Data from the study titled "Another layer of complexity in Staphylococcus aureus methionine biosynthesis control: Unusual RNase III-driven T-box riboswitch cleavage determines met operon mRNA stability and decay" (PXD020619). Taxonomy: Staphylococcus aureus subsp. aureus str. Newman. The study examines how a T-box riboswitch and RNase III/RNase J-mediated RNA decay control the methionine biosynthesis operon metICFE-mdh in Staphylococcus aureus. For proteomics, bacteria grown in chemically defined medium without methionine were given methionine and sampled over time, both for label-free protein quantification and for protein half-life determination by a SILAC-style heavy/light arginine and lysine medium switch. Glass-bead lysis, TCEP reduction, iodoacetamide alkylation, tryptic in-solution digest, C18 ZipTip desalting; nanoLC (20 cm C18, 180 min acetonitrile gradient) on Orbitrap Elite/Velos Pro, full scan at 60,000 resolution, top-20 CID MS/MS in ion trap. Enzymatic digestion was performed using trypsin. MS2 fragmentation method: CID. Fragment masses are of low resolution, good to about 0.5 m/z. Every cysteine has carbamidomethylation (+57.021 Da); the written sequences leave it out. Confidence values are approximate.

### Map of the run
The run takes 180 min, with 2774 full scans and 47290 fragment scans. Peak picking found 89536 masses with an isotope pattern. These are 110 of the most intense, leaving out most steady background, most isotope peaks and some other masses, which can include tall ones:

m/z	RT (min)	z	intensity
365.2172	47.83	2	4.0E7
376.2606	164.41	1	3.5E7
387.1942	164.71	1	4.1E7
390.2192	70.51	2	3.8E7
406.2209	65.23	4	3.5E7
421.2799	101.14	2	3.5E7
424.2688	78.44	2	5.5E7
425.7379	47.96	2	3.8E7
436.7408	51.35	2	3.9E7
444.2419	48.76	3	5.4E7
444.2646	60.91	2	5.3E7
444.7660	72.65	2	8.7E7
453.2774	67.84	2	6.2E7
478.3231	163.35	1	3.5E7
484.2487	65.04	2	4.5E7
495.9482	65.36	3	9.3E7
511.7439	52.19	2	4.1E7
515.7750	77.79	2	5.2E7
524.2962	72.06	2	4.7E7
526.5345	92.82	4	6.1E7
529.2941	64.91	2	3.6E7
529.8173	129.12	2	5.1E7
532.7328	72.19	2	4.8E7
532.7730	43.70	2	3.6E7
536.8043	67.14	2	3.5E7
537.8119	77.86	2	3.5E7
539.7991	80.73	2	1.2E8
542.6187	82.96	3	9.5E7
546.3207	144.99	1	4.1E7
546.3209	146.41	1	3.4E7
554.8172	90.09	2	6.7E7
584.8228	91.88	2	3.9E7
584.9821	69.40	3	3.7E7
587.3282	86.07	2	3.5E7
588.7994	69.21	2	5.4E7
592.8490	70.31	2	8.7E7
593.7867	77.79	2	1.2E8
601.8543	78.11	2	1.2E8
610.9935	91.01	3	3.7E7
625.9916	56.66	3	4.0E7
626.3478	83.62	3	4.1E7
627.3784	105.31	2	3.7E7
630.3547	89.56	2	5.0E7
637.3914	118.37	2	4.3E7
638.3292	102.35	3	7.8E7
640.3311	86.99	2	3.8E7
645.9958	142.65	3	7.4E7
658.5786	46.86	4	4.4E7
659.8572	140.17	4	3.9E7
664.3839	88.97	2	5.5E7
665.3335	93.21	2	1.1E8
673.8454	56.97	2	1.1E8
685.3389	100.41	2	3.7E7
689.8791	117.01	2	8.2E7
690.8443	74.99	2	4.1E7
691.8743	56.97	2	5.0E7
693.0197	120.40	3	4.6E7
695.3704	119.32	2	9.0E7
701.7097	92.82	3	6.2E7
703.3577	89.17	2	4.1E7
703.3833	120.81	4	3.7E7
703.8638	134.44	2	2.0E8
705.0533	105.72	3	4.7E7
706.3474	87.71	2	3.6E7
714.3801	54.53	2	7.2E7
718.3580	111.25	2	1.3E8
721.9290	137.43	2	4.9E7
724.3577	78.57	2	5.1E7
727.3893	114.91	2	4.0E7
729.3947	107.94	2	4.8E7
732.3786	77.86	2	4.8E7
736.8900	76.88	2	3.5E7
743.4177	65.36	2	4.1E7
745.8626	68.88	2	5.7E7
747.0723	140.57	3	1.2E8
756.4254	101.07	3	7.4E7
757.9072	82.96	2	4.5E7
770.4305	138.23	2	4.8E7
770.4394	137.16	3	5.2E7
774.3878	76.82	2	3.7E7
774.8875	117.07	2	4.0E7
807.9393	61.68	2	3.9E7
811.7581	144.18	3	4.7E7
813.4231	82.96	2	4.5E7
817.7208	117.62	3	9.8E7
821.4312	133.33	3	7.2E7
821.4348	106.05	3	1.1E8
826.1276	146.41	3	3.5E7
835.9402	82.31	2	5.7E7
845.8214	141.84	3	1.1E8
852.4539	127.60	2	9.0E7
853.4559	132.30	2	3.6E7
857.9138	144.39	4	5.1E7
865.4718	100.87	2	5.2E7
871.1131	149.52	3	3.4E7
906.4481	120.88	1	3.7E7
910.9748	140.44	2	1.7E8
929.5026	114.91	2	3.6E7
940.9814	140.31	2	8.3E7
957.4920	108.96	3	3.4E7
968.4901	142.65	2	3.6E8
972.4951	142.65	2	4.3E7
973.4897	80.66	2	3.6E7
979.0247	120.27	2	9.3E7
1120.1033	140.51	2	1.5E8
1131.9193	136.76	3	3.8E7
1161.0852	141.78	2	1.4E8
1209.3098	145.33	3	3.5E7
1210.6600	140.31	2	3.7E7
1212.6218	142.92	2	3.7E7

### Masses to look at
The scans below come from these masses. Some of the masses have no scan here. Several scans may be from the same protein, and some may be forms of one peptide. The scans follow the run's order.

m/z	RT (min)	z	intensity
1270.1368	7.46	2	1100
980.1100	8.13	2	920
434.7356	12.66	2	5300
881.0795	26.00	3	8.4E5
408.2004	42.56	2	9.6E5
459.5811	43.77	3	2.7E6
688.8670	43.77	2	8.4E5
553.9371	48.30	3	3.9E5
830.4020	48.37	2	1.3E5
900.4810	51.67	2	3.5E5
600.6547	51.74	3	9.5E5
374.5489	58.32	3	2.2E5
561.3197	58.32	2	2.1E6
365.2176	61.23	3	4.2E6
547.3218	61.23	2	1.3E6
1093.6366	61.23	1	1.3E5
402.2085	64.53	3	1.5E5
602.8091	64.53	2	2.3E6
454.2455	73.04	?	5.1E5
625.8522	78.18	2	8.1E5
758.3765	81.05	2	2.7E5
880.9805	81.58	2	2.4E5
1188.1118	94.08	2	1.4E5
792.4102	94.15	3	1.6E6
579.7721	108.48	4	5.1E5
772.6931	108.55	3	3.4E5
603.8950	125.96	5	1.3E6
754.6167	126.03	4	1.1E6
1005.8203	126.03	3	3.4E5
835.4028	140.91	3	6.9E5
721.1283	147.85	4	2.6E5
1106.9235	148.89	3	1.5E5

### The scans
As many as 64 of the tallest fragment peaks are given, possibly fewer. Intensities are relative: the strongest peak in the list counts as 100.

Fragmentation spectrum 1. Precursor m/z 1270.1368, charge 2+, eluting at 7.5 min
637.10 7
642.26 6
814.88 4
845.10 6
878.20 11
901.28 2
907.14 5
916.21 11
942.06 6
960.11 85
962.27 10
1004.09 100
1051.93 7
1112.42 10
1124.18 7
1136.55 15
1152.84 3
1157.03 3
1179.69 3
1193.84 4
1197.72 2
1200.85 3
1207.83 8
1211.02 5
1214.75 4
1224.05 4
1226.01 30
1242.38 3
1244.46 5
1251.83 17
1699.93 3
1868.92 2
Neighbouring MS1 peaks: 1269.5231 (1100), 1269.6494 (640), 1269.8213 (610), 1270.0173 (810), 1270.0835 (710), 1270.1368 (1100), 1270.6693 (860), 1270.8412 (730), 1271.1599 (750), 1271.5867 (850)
Candidate peptides: no reliable match

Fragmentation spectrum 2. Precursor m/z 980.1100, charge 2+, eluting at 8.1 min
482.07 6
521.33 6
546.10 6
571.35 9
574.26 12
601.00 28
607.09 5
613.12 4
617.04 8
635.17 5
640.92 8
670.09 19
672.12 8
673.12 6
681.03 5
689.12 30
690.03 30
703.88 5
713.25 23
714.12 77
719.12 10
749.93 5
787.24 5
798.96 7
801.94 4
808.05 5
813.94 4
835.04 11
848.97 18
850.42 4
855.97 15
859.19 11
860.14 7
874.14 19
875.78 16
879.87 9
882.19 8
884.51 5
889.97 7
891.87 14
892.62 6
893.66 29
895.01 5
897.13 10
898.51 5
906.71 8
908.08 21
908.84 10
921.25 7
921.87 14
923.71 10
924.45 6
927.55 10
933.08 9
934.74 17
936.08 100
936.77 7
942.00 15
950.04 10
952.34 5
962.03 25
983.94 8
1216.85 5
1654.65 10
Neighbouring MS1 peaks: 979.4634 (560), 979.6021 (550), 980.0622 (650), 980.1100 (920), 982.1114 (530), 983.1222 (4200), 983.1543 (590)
Candidate peptides: no confident match

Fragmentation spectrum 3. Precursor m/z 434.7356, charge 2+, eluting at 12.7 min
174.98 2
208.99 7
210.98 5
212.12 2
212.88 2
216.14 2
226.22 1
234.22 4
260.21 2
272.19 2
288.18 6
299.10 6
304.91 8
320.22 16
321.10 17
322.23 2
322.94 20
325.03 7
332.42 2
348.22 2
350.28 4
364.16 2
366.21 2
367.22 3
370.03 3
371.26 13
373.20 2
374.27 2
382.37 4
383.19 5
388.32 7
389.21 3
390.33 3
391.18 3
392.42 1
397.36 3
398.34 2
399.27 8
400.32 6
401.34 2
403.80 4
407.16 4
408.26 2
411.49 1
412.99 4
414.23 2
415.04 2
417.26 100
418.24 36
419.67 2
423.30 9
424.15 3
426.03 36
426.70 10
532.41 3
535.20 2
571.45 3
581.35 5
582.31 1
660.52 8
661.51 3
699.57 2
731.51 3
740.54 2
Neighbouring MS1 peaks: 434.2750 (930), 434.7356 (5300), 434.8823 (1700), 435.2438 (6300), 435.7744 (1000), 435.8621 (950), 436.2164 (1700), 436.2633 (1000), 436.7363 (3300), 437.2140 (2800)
Candidate peptides:
1. HAKDELR, 80%
Ions assigned: 174.98 y1, 208.99 b2, 288.18 y2, 320.22 b3-17, 399.27 y3-18, 417.26 y3, 418.24 y3 13C, 426.03 precursor-18^2+, 426.70 precursor-17^2+, 532.41 y4, 581.35 b5, 582.31 b5 13C, 660.52 y5, 661.51 y5 13C, 731.51 y6

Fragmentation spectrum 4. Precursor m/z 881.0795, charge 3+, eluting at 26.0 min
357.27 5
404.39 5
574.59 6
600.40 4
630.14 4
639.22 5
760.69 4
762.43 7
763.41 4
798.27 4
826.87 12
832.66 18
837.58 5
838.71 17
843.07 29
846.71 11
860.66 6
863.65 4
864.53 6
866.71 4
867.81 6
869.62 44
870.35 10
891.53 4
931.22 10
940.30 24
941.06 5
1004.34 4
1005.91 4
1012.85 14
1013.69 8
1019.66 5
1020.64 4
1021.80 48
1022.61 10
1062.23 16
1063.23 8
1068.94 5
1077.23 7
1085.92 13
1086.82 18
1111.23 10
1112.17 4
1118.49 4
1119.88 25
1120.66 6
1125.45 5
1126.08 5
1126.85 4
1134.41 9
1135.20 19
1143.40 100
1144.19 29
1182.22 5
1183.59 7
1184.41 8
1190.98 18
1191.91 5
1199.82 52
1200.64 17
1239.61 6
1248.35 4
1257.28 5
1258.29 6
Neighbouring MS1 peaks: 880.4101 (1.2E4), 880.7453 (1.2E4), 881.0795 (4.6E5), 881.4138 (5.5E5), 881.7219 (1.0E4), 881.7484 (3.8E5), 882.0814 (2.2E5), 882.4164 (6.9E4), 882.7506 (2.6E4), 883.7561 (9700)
Candidate peptides:
1. DEQNIIRYDMSEYQKEHEVSK, 25%
2. IEFCLNSHTHYIDSSGDLYIEK, 10%
Ions assigned (top candidate): 600.40 b5, 832.66 b20^3+, 843.07 y20^3+, 869.62 b7, 1021.80 y16^2+ or b16^2+, 1135.20 y18^2+, 1248.35 b20^2+

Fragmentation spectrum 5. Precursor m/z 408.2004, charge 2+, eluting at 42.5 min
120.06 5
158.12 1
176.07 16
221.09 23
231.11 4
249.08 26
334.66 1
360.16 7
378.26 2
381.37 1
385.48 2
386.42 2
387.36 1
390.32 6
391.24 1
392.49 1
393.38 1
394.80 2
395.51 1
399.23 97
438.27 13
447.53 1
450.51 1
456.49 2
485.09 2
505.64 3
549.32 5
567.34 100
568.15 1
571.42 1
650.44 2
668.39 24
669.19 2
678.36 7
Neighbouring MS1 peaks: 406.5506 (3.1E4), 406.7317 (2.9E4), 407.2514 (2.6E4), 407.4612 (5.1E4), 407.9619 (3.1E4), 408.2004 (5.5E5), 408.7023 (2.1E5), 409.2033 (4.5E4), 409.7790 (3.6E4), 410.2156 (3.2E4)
Candidate peptides:
1. FTEGSFK, 99%
Ions assigned: 221.09 a2, 231.11 b2-18, 249.08 b2, 360.16 b3-18, 399.23 precursor-18^2+, 438.27 y4, 549.32 y5-18, 567.34 y5, 568.15 y5 13C, 650.44 y6-18, 668.39 y6

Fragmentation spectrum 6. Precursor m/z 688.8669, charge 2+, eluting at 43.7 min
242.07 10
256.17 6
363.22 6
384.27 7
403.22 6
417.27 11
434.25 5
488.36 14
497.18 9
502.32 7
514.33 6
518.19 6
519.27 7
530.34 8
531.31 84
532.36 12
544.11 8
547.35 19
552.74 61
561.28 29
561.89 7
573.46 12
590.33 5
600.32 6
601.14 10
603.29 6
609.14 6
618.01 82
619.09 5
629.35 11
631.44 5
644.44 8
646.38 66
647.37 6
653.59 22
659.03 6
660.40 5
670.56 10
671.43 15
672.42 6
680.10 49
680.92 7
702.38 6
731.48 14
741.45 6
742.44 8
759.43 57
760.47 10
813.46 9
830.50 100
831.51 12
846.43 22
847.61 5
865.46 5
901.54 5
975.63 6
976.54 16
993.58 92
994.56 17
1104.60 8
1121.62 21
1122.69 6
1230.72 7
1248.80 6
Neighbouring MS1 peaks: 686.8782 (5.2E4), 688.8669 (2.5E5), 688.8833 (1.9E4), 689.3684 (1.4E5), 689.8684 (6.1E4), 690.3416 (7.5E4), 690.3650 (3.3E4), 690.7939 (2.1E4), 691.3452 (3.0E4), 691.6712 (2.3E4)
Candidate peptides:
1. AAIQYAIDNNRK, 99%
Ions assigned: 256.17 b3, 384.27 b4, 417.27 y3, 488.36 y8-18^2+, 497.18 y8^2+, 514.33 y4-17, 519.27 a5, 530.34 b5-17, 531.31 y4, 532.36 y4 13C, 547.35 b5, 561.28 y9^2+, 590.33 a6, 600.32 b6-18, 618.01 y10^2+, 629.35 y5-17, 646.38 y5, 647.37 y5 13C, 653.59 y11^2+, 680.10 precursor-18^2+, 731.48 b7, 741.45 y6-18, 742.44 y6-17, 759.43 y6, 760.47 y6 13C, 813.46 y7-17, 830.50 y7, 831.51 y7 13C, 846.43 b8, 847.61 b8 13C, 975.63 y8-18, 976.54 y8-17, 993.58 y8, 994.56 y8 13C, 1104.60 y9-17, 1121.62 y9, 1122.69 y9 13C, 1230.72 b11

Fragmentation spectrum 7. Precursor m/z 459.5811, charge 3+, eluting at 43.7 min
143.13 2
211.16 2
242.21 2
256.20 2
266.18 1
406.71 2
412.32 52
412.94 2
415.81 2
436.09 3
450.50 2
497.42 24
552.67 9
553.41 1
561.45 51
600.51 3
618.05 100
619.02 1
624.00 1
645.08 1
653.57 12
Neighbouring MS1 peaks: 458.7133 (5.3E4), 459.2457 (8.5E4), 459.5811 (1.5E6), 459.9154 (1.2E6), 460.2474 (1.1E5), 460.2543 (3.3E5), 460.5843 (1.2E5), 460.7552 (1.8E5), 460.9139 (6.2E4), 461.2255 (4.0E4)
The same neutral mass as scan 6, at another charge and at about the same time. Shared peaks include scan 6's b3, y8^2+, y9^2+, y10^2+ and y11^2+.
Candidate peptides:
1. AAIQYAIDNNRK, 99%
Ions assigned: 256.20 b3, 412.32 y10^3+, 415.81 y7^2+, 436.09 y11^3+, 497.42 y8^2+, 552.67 y9-18^2+ or y9-17^2+, 561.45 y9^2+, 600.51 b6-18, 618.05 y10^2+, 653.57 y11^2+

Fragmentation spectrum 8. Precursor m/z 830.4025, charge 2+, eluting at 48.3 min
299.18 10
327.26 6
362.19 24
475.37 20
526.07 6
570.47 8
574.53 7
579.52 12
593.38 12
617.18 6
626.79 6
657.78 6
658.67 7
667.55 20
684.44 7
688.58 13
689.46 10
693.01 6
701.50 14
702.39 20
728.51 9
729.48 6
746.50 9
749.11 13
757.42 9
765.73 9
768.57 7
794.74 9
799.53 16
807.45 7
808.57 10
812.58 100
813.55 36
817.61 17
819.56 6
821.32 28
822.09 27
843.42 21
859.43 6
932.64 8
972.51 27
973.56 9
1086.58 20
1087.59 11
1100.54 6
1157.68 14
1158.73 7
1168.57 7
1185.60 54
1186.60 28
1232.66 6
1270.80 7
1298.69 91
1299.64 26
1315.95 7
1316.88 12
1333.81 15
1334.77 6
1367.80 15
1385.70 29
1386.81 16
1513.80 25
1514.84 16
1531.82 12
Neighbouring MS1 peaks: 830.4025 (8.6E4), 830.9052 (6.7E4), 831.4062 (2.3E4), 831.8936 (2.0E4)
Candidate peptides:
1. YYTGSRDENVLSQK, 99%
Ions assigned: 299.18 a2, 327.26 b2, 362.19 y3, 475.37 y4, 574.53 y5, 579.52 y10-18^2+, 593.38 b10^2+, 617.18 y11^2+, 667.55 y12^2+, 688.58 y6, 728.51 b6, 749.11 y13^2+, 757.42 b13^2+, 799.53 y7-18, 817.61 y7, 821.32 precursor-18^2+, 843.42 b7, 932.64 y8, 972.51 b8, 973.56 b8 13C, 1086.58 b9, 1087.59 b9 13C, 1157.68 y10-18, 1168.57 b10-17, 1185.60 b10, 1186.60 b10 13C, 1232.66 y11, 1298.69 b11, 1299.64 b11 13C, 1333.81 y12, 1334.77 y12 13C, 1367.80 b12-18, 1385.70 b12, 1386.81 b12 13C, 1513.80 b13, 1514.84 b13 13C

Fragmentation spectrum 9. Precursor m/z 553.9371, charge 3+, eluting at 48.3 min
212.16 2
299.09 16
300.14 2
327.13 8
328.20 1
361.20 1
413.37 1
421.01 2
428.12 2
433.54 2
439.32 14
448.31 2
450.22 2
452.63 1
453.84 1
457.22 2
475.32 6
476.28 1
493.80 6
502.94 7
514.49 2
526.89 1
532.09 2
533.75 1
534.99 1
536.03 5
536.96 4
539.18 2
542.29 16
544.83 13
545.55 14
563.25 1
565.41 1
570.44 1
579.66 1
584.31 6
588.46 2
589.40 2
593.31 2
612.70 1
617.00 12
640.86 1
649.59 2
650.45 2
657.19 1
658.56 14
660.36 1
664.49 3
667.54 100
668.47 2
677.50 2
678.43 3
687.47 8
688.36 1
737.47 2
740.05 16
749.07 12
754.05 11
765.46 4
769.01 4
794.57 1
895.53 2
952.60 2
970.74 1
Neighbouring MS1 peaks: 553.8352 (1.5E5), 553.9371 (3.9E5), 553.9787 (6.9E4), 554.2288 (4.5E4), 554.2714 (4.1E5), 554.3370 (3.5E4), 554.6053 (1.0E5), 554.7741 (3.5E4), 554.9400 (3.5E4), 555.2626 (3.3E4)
The same neutral mass as scan 8, in a different charge state and at about the same time. Recurring here: scan 8's b2, y4, y11^2+, y12^2+ and y13^2+.
Candidate peptides:
1. YYTGSRDENVLSQK, 99%
Ions assigned: 299.09 a2, 327.13 b2, 428.12 b3, 475.32 y4, 476.28 y4 13C, 544.83 y9^2+, 584.31 b10-18^2+, 588.46 y10^2+, 617.00 y11^2+, 658.56 y12-18^2+, 667.54 y12^2+, 740.05 y13-18^2+, 749.07 y13^2+

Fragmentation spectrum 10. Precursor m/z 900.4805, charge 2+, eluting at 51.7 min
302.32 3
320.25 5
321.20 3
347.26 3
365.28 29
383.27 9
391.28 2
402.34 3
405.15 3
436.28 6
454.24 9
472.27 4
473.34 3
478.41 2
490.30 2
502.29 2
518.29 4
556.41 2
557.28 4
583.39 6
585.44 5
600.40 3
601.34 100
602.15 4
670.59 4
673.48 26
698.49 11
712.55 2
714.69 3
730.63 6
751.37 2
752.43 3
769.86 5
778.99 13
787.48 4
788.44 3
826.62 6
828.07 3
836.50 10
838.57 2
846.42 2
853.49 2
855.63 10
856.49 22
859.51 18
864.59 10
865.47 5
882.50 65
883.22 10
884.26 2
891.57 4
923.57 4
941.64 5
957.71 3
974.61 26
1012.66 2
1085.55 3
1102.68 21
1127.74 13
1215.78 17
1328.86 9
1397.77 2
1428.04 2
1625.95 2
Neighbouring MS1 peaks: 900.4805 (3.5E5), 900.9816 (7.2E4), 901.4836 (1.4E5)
Candidate peptides:
1. KDEVIIKDADGNVVER, 99%
Ions assigned: 454.24 b4-18, 472.27 b4, 502.29 y4, 585.44 b5, 670.59 a6, 673.48 y6, 698.49 b6, 714.69 y13^2+, 778.99 y14^2+, 826.62 b7, 836.50 y15^2+, 859.51 y8, 891.57 precursor-18^2+, 923.57 b8-18, 941.64 b8, 974.61 y9, 1012.66 b9, 1085.55 y10-17, 1102.68 y10, 1127.74 b10, 1215.78 y11, 1328.86 y12, 1397.77 b13, 1625.95 b15

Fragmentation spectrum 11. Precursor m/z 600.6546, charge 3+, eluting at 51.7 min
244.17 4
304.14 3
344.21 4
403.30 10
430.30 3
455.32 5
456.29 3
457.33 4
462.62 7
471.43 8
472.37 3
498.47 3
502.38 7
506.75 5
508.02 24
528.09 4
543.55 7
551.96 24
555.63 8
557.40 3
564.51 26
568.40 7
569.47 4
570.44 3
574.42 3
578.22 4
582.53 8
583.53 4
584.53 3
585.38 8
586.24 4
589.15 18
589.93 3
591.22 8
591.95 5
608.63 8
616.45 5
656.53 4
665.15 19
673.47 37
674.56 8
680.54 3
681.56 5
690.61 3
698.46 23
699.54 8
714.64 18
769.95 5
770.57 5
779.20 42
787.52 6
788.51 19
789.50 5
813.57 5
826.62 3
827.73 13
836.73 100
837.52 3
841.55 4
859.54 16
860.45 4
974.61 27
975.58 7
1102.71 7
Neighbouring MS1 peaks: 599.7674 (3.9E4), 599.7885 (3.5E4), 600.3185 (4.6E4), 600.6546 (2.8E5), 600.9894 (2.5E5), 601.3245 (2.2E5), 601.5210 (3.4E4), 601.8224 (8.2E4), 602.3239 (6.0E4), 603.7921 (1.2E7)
Same neutral mass as scan 10, in a different charge state and at about the same time. Recurring here: that scan's y4, y6, y8, y9, y10, y13^2+, y14^2+ and y15^2+.
Candidate peptides:
1. KDEVIIKDADGNVVER, 99%
Ions assigned: 244.17 b2, 403.30 y3, 430.30 y8^2+, 455.32 b4-17, 471.43 b8^2+, 502.38 y4, 551.96 y10^2+, 555.63 b10-18^2+, 564.51 b10^2+, 568.40 b5-17, 585.38 b5, 608.63 y11^2+, 616.45 y5, 665.15 y12^2+, 673.47 y6, 674.56 y6 13C, 680.54 b6-18, 698.46 b6, 714.64 y13^2+, 779.20 y14^2+, 788.51 y7, 789.50 y7 13C, 813.57 b15^2+, 826.62 b7, 827.73 y15-18^2+, 836.73 y15^2+, 841.55 y8-18, 859.54 y8, 860.45 y8 13C, 974.61 y9, 975.58 y9 13C, 1102.71 y10

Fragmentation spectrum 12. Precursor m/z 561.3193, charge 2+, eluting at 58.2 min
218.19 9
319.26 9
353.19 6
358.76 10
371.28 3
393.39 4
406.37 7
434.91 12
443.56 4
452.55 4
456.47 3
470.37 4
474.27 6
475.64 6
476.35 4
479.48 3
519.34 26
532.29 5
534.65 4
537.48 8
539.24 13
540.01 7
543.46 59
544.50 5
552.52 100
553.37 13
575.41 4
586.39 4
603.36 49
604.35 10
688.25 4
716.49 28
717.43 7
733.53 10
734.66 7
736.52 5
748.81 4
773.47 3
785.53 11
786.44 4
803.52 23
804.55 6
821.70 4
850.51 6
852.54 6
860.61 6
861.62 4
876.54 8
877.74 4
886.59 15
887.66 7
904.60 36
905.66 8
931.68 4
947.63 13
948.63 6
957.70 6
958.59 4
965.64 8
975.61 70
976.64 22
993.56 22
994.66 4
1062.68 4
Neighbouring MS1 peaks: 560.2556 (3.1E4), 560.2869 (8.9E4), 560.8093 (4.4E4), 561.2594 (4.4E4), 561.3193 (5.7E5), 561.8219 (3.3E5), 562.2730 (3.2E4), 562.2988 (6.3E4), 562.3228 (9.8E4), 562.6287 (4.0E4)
Candidate peptides:
1. RLGFELSTAK, 99%
Ions assigned: 218.19 y2, 319.26 y3, 358.76 b6^2+, 406.37 y4, 456.47 b4-18, 474.27 b4, 519.34 y5, 552.52 precursor-18^2+, 575.41 a5, 586.39 b5-17, 603.36 b5, 604.35 b5 13C, 716.49 b6, 717.43 b6 13C, 785.53 b7-18, 803.52 b7, 804.55 b7 13C, 852.54 y8, 876.54 a8, 886.59 b8-18, 904.60 b8, 905.66 b8 13C, 947.63 y9-18 or a9, 965.64 y9, 975.61 b9, 976.64 b9 13C

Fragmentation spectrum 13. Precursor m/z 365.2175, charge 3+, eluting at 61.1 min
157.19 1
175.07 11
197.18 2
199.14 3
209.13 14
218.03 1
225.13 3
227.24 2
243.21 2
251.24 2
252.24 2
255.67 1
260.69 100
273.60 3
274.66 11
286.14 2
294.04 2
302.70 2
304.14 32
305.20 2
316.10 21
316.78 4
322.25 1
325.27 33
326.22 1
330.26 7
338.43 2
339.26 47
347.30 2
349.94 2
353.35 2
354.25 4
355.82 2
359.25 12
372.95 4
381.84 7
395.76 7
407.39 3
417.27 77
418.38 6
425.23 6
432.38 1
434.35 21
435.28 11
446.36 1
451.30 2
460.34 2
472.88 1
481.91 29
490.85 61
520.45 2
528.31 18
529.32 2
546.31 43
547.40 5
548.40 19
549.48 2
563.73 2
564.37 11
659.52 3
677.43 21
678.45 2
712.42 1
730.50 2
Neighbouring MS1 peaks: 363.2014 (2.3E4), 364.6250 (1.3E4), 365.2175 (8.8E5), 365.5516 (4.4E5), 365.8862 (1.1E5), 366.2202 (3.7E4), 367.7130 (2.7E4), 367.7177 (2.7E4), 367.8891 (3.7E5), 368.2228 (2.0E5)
Candidate peptides:
1. LLHAIELER, 99%
Ions assigned: 175.07 y1, 199.14 a2, 273.60 y4^2+, 274.66 b5^2+, 286.14 y2-18, 304.14 y2, 339.26 b6^2+, 359.25 precursor-18^3+, 395.76 b7^2+, 417.27 y3, 418.38 y3 13C, 425.23 y7-18^2+, 434.35 y7^2+, 481.91 y8-18^2+, 490.85 y8^2+, 528.31 y4-18, 546.31 y4, 547.40 y4 13C, 548.40 b5, 549.48 b5 13C, 677.43 b6, 678.45 b6 13C

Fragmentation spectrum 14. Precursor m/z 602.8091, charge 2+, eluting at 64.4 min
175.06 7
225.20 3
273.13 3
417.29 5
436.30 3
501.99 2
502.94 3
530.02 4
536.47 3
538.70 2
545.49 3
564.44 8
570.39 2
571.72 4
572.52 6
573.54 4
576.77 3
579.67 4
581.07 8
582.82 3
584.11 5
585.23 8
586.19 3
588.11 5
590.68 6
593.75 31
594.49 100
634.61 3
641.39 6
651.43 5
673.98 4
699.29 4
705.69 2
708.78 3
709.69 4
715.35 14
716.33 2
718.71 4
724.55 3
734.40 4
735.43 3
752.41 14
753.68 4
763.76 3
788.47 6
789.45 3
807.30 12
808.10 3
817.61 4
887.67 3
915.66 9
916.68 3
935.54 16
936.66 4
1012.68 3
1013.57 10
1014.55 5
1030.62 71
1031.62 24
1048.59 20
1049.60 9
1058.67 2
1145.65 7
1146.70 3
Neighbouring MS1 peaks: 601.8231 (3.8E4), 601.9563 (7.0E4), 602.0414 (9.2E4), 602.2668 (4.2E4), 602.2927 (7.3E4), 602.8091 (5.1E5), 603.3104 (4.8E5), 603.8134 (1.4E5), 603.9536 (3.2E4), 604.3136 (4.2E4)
Candidate peptides:
1. RIFFSTYDR, 99%
Ions assigned: 175.06 y1, 273.13 y2-17, 417.29 b3, 436.30 y3-17, 564.44 b4, 593.75 precursor-18^2+, 641.39 y5, 651.43 b5, 724.55 a6, 734.40 b6-18, 752.41 b6, 788.47 y6, 789.45 y6 13C, 915.66 b7, 916.68 b7 13C, 935.54 y7, 936.66 y7 13C, 1013.57 b8-17, 1014.55 b8-17 13C, 1030.62 b8, 1031.62 b8 13C, 1048.59 y8, 1049.60 y8 13C

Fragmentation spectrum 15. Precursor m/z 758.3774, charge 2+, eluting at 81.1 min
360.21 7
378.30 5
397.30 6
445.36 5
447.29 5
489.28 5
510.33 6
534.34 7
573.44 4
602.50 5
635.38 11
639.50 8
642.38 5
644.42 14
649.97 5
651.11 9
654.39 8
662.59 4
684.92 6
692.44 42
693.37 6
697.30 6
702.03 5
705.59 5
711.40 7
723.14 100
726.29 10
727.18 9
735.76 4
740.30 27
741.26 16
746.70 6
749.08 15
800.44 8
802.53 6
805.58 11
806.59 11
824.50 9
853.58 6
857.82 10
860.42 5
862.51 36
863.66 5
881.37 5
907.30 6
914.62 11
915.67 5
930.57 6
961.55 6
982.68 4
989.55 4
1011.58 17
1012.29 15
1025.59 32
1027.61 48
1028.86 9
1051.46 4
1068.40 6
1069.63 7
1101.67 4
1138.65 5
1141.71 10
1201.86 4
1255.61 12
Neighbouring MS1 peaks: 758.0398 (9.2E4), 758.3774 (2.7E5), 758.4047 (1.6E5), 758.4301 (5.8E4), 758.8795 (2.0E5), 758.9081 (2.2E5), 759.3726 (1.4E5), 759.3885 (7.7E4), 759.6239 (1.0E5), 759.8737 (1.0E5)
Candidate peptides:
1. LFNNPQYEIYSK, 99%
Ions assigned: 397.30 y3, 489.28 b4, 510.33 y4, 639.50 y5, 697.30 b6-17, 702.03 y11^2+, 802.53 y6, 860.42 b7-17, 930.57 y7, 989.55 b8-17, 1027.61 y8, 1101.67 b9-18, 1141.71 y9, 1255.61 y10

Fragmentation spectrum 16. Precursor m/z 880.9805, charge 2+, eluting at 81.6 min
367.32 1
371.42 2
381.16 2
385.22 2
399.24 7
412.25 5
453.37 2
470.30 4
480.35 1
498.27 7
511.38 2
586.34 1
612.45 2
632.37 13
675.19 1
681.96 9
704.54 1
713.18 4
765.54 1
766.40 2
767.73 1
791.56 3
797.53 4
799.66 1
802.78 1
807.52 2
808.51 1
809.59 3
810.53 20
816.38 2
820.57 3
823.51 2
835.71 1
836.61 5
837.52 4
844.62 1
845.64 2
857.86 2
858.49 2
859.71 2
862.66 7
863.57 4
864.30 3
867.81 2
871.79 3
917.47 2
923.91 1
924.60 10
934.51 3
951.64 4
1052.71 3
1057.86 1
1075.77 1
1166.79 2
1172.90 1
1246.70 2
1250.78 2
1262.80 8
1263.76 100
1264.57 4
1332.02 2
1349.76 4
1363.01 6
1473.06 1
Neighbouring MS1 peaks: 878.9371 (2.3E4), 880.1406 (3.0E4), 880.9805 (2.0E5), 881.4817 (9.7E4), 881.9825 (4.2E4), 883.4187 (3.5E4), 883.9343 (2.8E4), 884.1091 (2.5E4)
Candidate peptides:
1. ALILLPGWSQSAAMFR, 65%
2. NPFYRIVVADARSPR, 5%
Ions assigned (top candidate): 453.37 y3, 681.96 y6, 810.53 y7, 864.30 b8, 934.51 b9-17, 951.64 b9

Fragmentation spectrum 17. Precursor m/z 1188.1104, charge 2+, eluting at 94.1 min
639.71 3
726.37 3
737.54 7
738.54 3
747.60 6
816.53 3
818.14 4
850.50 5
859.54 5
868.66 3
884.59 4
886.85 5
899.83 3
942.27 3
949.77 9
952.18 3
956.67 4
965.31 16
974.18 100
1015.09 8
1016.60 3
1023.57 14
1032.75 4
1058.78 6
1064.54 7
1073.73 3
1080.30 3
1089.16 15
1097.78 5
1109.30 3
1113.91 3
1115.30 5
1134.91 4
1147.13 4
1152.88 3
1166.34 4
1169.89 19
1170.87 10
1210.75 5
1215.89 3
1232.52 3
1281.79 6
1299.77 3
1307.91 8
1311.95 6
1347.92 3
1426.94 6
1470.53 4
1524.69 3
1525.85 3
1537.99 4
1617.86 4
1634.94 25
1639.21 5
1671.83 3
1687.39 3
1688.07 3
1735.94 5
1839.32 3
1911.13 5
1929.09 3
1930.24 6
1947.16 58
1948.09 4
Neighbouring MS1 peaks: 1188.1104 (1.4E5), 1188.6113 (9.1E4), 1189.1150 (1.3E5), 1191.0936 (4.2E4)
Candidate peptides:
1. VVMVPNTPTEKDDVIAENYLK, 99%
Ions assigned: 737.54 y6, 738.54 y6 13C, 818.14 y14^2+, 850.50 y7, 868.66 y15^2+, 949.77 y8, 965.31 y17-18^2+, 974.18 y17^2+, 1023.57 y18^2+, 1089.16 y19^2+, 1307.91 y11, 1311.95 b12, 1426.94 b13, 1537.99 y13, 1634.94 y14, 1639.21 b15, 1735.94 y15, 1929.09 y17-18, 1930.24 y17-17, 1947.16 y17, 1948.09 y17 13C

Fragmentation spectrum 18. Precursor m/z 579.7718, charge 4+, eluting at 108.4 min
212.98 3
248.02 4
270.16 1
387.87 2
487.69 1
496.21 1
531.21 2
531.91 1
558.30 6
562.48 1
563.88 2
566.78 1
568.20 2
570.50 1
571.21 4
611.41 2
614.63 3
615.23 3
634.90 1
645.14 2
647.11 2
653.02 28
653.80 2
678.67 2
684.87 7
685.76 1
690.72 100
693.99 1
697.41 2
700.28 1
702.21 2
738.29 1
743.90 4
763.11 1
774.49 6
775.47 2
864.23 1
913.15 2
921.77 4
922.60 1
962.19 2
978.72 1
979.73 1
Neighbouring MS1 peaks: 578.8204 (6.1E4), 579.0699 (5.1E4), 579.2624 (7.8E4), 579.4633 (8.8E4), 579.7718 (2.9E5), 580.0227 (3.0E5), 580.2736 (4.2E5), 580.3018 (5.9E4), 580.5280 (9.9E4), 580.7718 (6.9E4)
Candidate peptides:
1. SCLNDCYDKVSSIYDHLVK, 99%
Ions assigned: 248.02 b2, 611.41 y5, 653.02 y16^3+, 690.72 y17^3+, 743.90 y18^3+, 774.49 y6, 775.47 y6 13C, 921.77 y15^2+

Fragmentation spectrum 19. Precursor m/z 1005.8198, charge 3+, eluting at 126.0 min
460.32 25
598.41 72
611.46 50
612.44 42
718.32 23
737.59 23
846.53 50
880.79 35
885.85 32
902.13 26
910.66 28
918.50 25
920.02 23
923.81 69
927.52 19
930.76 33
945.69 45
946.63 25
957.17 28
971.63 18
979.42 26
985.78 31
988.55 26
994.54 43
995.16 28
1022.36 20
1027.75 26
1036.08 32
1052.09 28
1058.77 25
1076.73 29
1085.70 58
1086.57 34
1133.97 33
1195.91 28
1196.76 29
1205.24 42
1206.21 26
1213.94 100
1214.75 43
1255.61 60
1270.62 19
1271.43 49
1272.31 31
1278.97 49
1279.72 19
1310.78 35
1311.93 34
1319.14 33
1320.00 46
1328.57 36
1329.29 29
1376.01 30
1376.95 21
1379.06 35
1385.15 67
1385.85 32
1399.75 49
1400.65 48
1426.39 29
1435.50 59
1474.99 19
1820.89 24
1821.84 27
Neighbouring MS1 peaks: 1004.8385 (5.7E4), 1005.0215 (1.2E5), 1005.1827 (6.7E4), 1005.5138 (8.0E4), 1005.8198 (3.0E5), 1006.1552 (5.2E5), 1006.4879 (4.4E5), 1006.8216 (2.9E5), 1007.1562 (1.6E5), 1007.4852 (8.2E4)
Relative to scan 18, this peptide measures about 699.38 Da heavier. Moved by the same mass, divided by the ion's charge: scan 18's y5 to 1310.78 (y11 here), y15^2+ to 1271.43 (y21^2+ here), y16^3+ to 885.85 (y22^3+ here), y17^3+ to 923.81 (y23^3+ here).
Candidate peptides:
1. SCLNDCYDKVSSIYDHLVKEESLIK, 99%
Ions assigned: 460.32 y4, 598.41 y10^2+, 718.32 y6, 737.59 y12^2+, 846.53 y7, 880.79 y15^2+, 885.85 y22^3+, 902.13 b15-18^2+, 923.81 y23^3+, 927.52 y8-18, 930.76 y16^2+, 945.69 y8, 946.63 y8 13C, 979.42 b16^2+, 994.54 y17^2+, 1036.08 b17^2+, 1052.09 y18^2+, 1058.77 y9, 1076.73 b18-18^2+, 1085.70 b18^2+, 1133.97 y19^2+, 1195.91 y10, 1213.94 y20^2+ or b20^2+, 1255.61 b10, 1271.43 y21^2+, 1278.97 b21^2+, 1310.78 y11, 1311.93 y11 13C, 1328.57 y22^2+, 1379.06 b23^2+, 1385.15 y23^2+, 1426.39 b24-18^2+, 1435.50 b24^2+, 1820.89 b15, 1821.84 b15 13C

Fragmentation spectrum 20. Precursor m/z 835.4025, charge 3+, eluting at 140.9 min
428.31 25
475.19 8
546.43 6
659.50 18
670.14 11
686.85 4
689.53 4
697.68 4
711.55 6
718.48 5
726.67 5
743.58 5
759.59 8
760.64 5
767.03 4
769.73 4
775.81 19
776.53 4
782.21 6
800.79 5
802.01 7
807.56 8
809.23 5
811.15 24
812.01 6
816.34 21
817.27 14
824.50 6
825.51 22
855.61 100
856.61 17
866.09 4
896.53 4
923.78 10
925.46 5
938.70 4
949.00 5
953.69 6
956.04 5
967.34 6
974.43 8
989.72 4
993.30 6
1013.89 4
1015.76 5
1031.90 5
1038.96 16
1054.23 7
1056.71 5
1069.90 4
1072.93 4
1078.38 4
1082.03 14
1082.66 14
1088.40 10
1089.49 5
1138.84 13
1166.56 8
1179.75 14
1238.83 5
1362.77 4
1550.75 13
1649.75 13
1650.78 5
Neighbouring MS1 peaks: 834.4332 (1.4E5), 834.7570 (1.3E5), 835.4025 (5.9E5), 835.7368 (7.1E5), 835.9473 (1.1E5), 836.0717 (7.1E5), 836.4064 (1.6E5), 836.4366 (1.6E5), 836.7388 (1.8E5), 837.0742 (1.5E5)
Candidate peptides:
1. MPLSKMNMLGLGNMMMRYVMR, 70%
Ions assigned: 428.31 y6^2+, 670.14 b6-18, 759.59 y19^3+ or b14^2+, 816.34 b15-18^2+, 825.51 b15^2+, 855.61 y6, 856.61 y6 13C, 974.43 y16^2+, 1038.96 y17^2+, 1082.03 y18^2+, 1138.84 y19^2+, 1649.75 b15, 1650.78 b15 13C

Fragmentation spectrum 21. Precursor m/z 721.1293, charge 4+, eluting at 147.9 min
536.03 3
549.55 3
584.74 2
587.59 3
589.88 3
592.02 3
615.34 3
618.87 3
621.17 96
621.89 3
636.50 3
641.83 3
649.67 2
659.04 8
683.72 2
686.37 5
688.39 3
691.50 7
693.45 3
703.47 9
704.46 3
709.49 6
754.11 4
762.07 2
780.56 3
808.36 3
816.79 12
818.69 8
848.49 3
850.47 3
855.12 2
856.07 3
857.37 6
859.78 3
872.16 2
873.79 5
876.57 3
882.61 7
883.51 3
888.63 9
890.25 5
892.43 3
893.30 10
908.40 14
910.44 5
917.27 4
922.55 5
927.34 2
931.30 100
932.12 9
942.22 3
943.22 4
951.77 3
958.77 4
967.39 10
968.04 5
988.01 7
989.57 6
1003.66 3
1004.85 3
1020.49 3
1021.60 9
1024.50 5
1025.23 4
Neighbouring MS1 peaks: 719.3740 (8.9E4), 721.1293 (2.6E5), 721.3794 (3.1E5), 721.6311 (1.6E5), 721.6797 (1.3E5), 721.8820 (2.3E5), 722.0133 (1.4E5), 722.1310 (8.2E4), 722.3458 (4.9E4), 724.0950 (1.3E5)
Candidate peptides:
1. AFDTTGEWLPQETLDTIKEYLIAVK, 90%
Ions assigned: 621.17 y16^3+, 659.04 y17^3+, 703.47 y12^2+, 816.79 y21^3+, 888.63 y23^3+, 908.40 b8, 931.30 y16^2+, 1021.60 b9

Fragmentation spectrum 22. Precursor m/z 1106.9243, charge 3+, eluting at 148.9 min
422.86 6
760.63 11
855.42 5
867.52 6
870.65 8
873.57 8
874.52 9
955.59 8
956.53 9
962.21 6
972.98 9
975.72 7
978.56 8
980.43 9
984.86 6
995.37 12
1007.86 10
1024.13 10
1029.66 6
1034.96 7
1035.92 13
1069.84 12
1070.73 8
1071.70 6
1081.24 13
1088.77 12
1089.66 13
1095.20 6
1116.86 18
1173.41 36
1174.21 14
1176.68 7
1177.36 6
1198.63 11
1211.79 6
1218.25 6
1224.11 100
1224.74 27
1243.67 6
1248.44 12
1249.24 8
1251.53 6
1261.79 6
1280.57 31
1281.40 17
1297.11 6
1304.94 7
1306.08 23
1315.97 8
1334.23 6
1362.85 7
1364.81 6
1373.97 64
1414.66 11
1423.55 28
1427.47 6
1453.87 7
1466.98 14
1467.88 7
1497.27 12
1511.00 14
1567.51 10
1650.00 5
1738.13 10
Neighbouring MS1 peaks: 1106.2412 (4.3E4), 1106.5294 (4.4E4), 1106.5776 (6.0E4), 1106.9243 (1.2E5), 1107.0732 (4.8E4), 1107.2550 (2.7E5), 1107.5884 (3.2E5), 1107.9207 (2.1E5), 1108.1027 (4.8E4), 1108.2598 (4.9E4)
Candidate peptides:
1. GAELVVAVDRPGTGGTVEAALGRIGVGGGDRGAQR, 45%
Ions assigned: 870.65 y18^2+, 873.57 y9, 955.59 y10-17, 1029.66 y11, 1224.11 b26^2+, 1280.57 b28^2+

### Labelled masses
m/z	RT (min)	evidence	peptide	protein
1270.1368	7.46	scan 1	unknown	-
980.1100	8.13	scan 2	unknown	-
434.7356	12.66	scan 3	HAKDELR (uncertain)	poxB, if the peptide is right
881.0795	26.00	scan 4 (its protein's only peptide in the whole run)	DEQNIIRYDMSEYQKEHEVSK (only a guess)	ClpB protein (A0A6C0NCJ3), if the peptide is right (rests on one peptide)
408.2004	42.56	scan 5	FTEGSFK	icd
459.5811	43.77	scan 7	AAIQYAIDNNRK	icd
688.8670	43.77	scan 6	AAIQYAIDNNRK	icd
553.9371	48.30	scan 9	YYTGSRDENVLSQK	tarJ
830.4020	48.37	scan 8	YYTGSRDENVLSQK	tarJ
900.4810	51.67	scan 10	KDEVIIKDADGNVVER	glmS
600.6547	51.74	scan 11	KDEVIIKDADGNVVER	glmS
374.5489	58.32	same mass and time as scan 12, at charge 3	RLGFELSTAK	6-phosphogluconate dehydrogenase, decarboxylating (A0A0H3KID5)
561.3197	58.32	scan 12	RLGFELSTAK	6-phosphogluconate dehydrogenase, decarboxylating (A0A0H3KID5)
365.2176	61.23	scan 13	LLHAIELER	6-phosphogluconate dehydrogenase, decarboxylating (A0A0H3KID5)
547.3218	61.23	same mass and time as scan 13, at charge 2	LLHAIELER	6-phosphogluconate dehydrogenase, decarboxylating (A0A0H3KID5)
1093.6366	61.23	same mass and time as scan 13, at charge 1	LLHAIELER	6-phosphogluconate dehydrogenase, decarboxylating (A0A0H3KID5)
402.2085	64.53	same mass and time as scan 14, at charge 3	RIFFSTYDR	6-phosphogluconate dehydrogenase, decarboxylating (A0A0H3KID5)
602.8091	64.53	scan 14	RIFFSTYDR	6-phosphogluconate dehydrogenase, decarboxylating (A0A0H3KID5)
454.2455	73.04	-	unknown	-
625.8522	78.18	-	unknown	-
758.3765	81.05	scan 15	LFNNPQYEIYSK	Choloylglycine hydrolase:Peptidase C45, acyl-coenzyme A:6-aminopenicillanic acid acyl-transferase (A0A0H3K9G0)
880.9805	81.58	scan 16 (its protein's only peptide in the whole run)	ALILLPGWSQSAAMFR (uncertain)	AB hydrolase-1 domain-containing protein (A0AA40JQL5), if the peptide is right (rests on one peptide)
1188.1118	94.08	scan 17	VVMVPNTPTEKDDVIAENYLK	tarJ
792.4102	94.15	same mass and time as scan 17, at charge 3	VVMVPNTPTEKDDVIAENYLK	tarJ
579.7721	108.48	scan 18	SCLNDCYDKVSSIYDHLVK	6-phosphogluconate dehydrogenase, decarboxylating (A0A0H3KID5)
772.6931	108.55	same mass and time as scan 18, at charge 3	SCLNDCYDKVSSIYDHLVK	6-phosphogluconate dehydrogenase, decarboxylating (A0A0H3KID5)
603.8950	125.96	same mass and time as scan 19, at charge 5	SCLNDCYDKVSSIYDHLVKEESLIK	6-phosphogluconate dehydrogenase, decarboxylating (A0A0H3KID5)
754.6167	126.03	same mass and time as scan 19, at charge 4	SCLNDCYDKVSSIYDHLVKEESLIK	6-phosphogluconate dehydrogenase, decarboxylating (A0A0H3KID5)
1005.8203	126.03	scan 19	SCLNDCYDKVSSIYDHLVKEESLIK	6-phosphogluconate dehydrogenase, decarboxylating (A0A0H3KID5)
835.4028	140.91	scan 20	MPLSKMNMLGLGNMMMRYVMR (uncertain)	Dihydroneopterin aldolase (A0AA40MHU0), if the peptide is right
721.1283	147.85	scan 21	AFDTTGEWLPQETLDTIKEYLIAVK	icd
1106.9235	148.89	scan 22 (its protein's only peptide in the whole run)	GAELVVAVDRPGTGGTVEAALGRIGVGGGDRGAQR (only a guess)	Uncharacterized protein (A0AA40JPG3), if the peptide is right (rests on one peptide)

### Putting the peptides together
- Scans 5, 6, 7 and 21: 3 peptides of Isocitrate dehydrogenase [NADP] (icd, P65099). These scans cover residues 66-90, 202-213 and 226-232 of its 422 residues.
- Scans 8, 9 and 17: 2 peptides of Ribulose-5-phosphate reductase (tarJ, A0A0H3K5U9). These scans cover residues 44-57 and 84-104 of its 341 residues.
- Scans 12, 13, 14, 18 and 19: 5 peptides of 6-phosphogluconate dehydrogenase, decarboxylating (NWMN_2201, A0A0H3KID5). These scans cover residues 158-191, 233-241 and 247-256 of its 360 residues.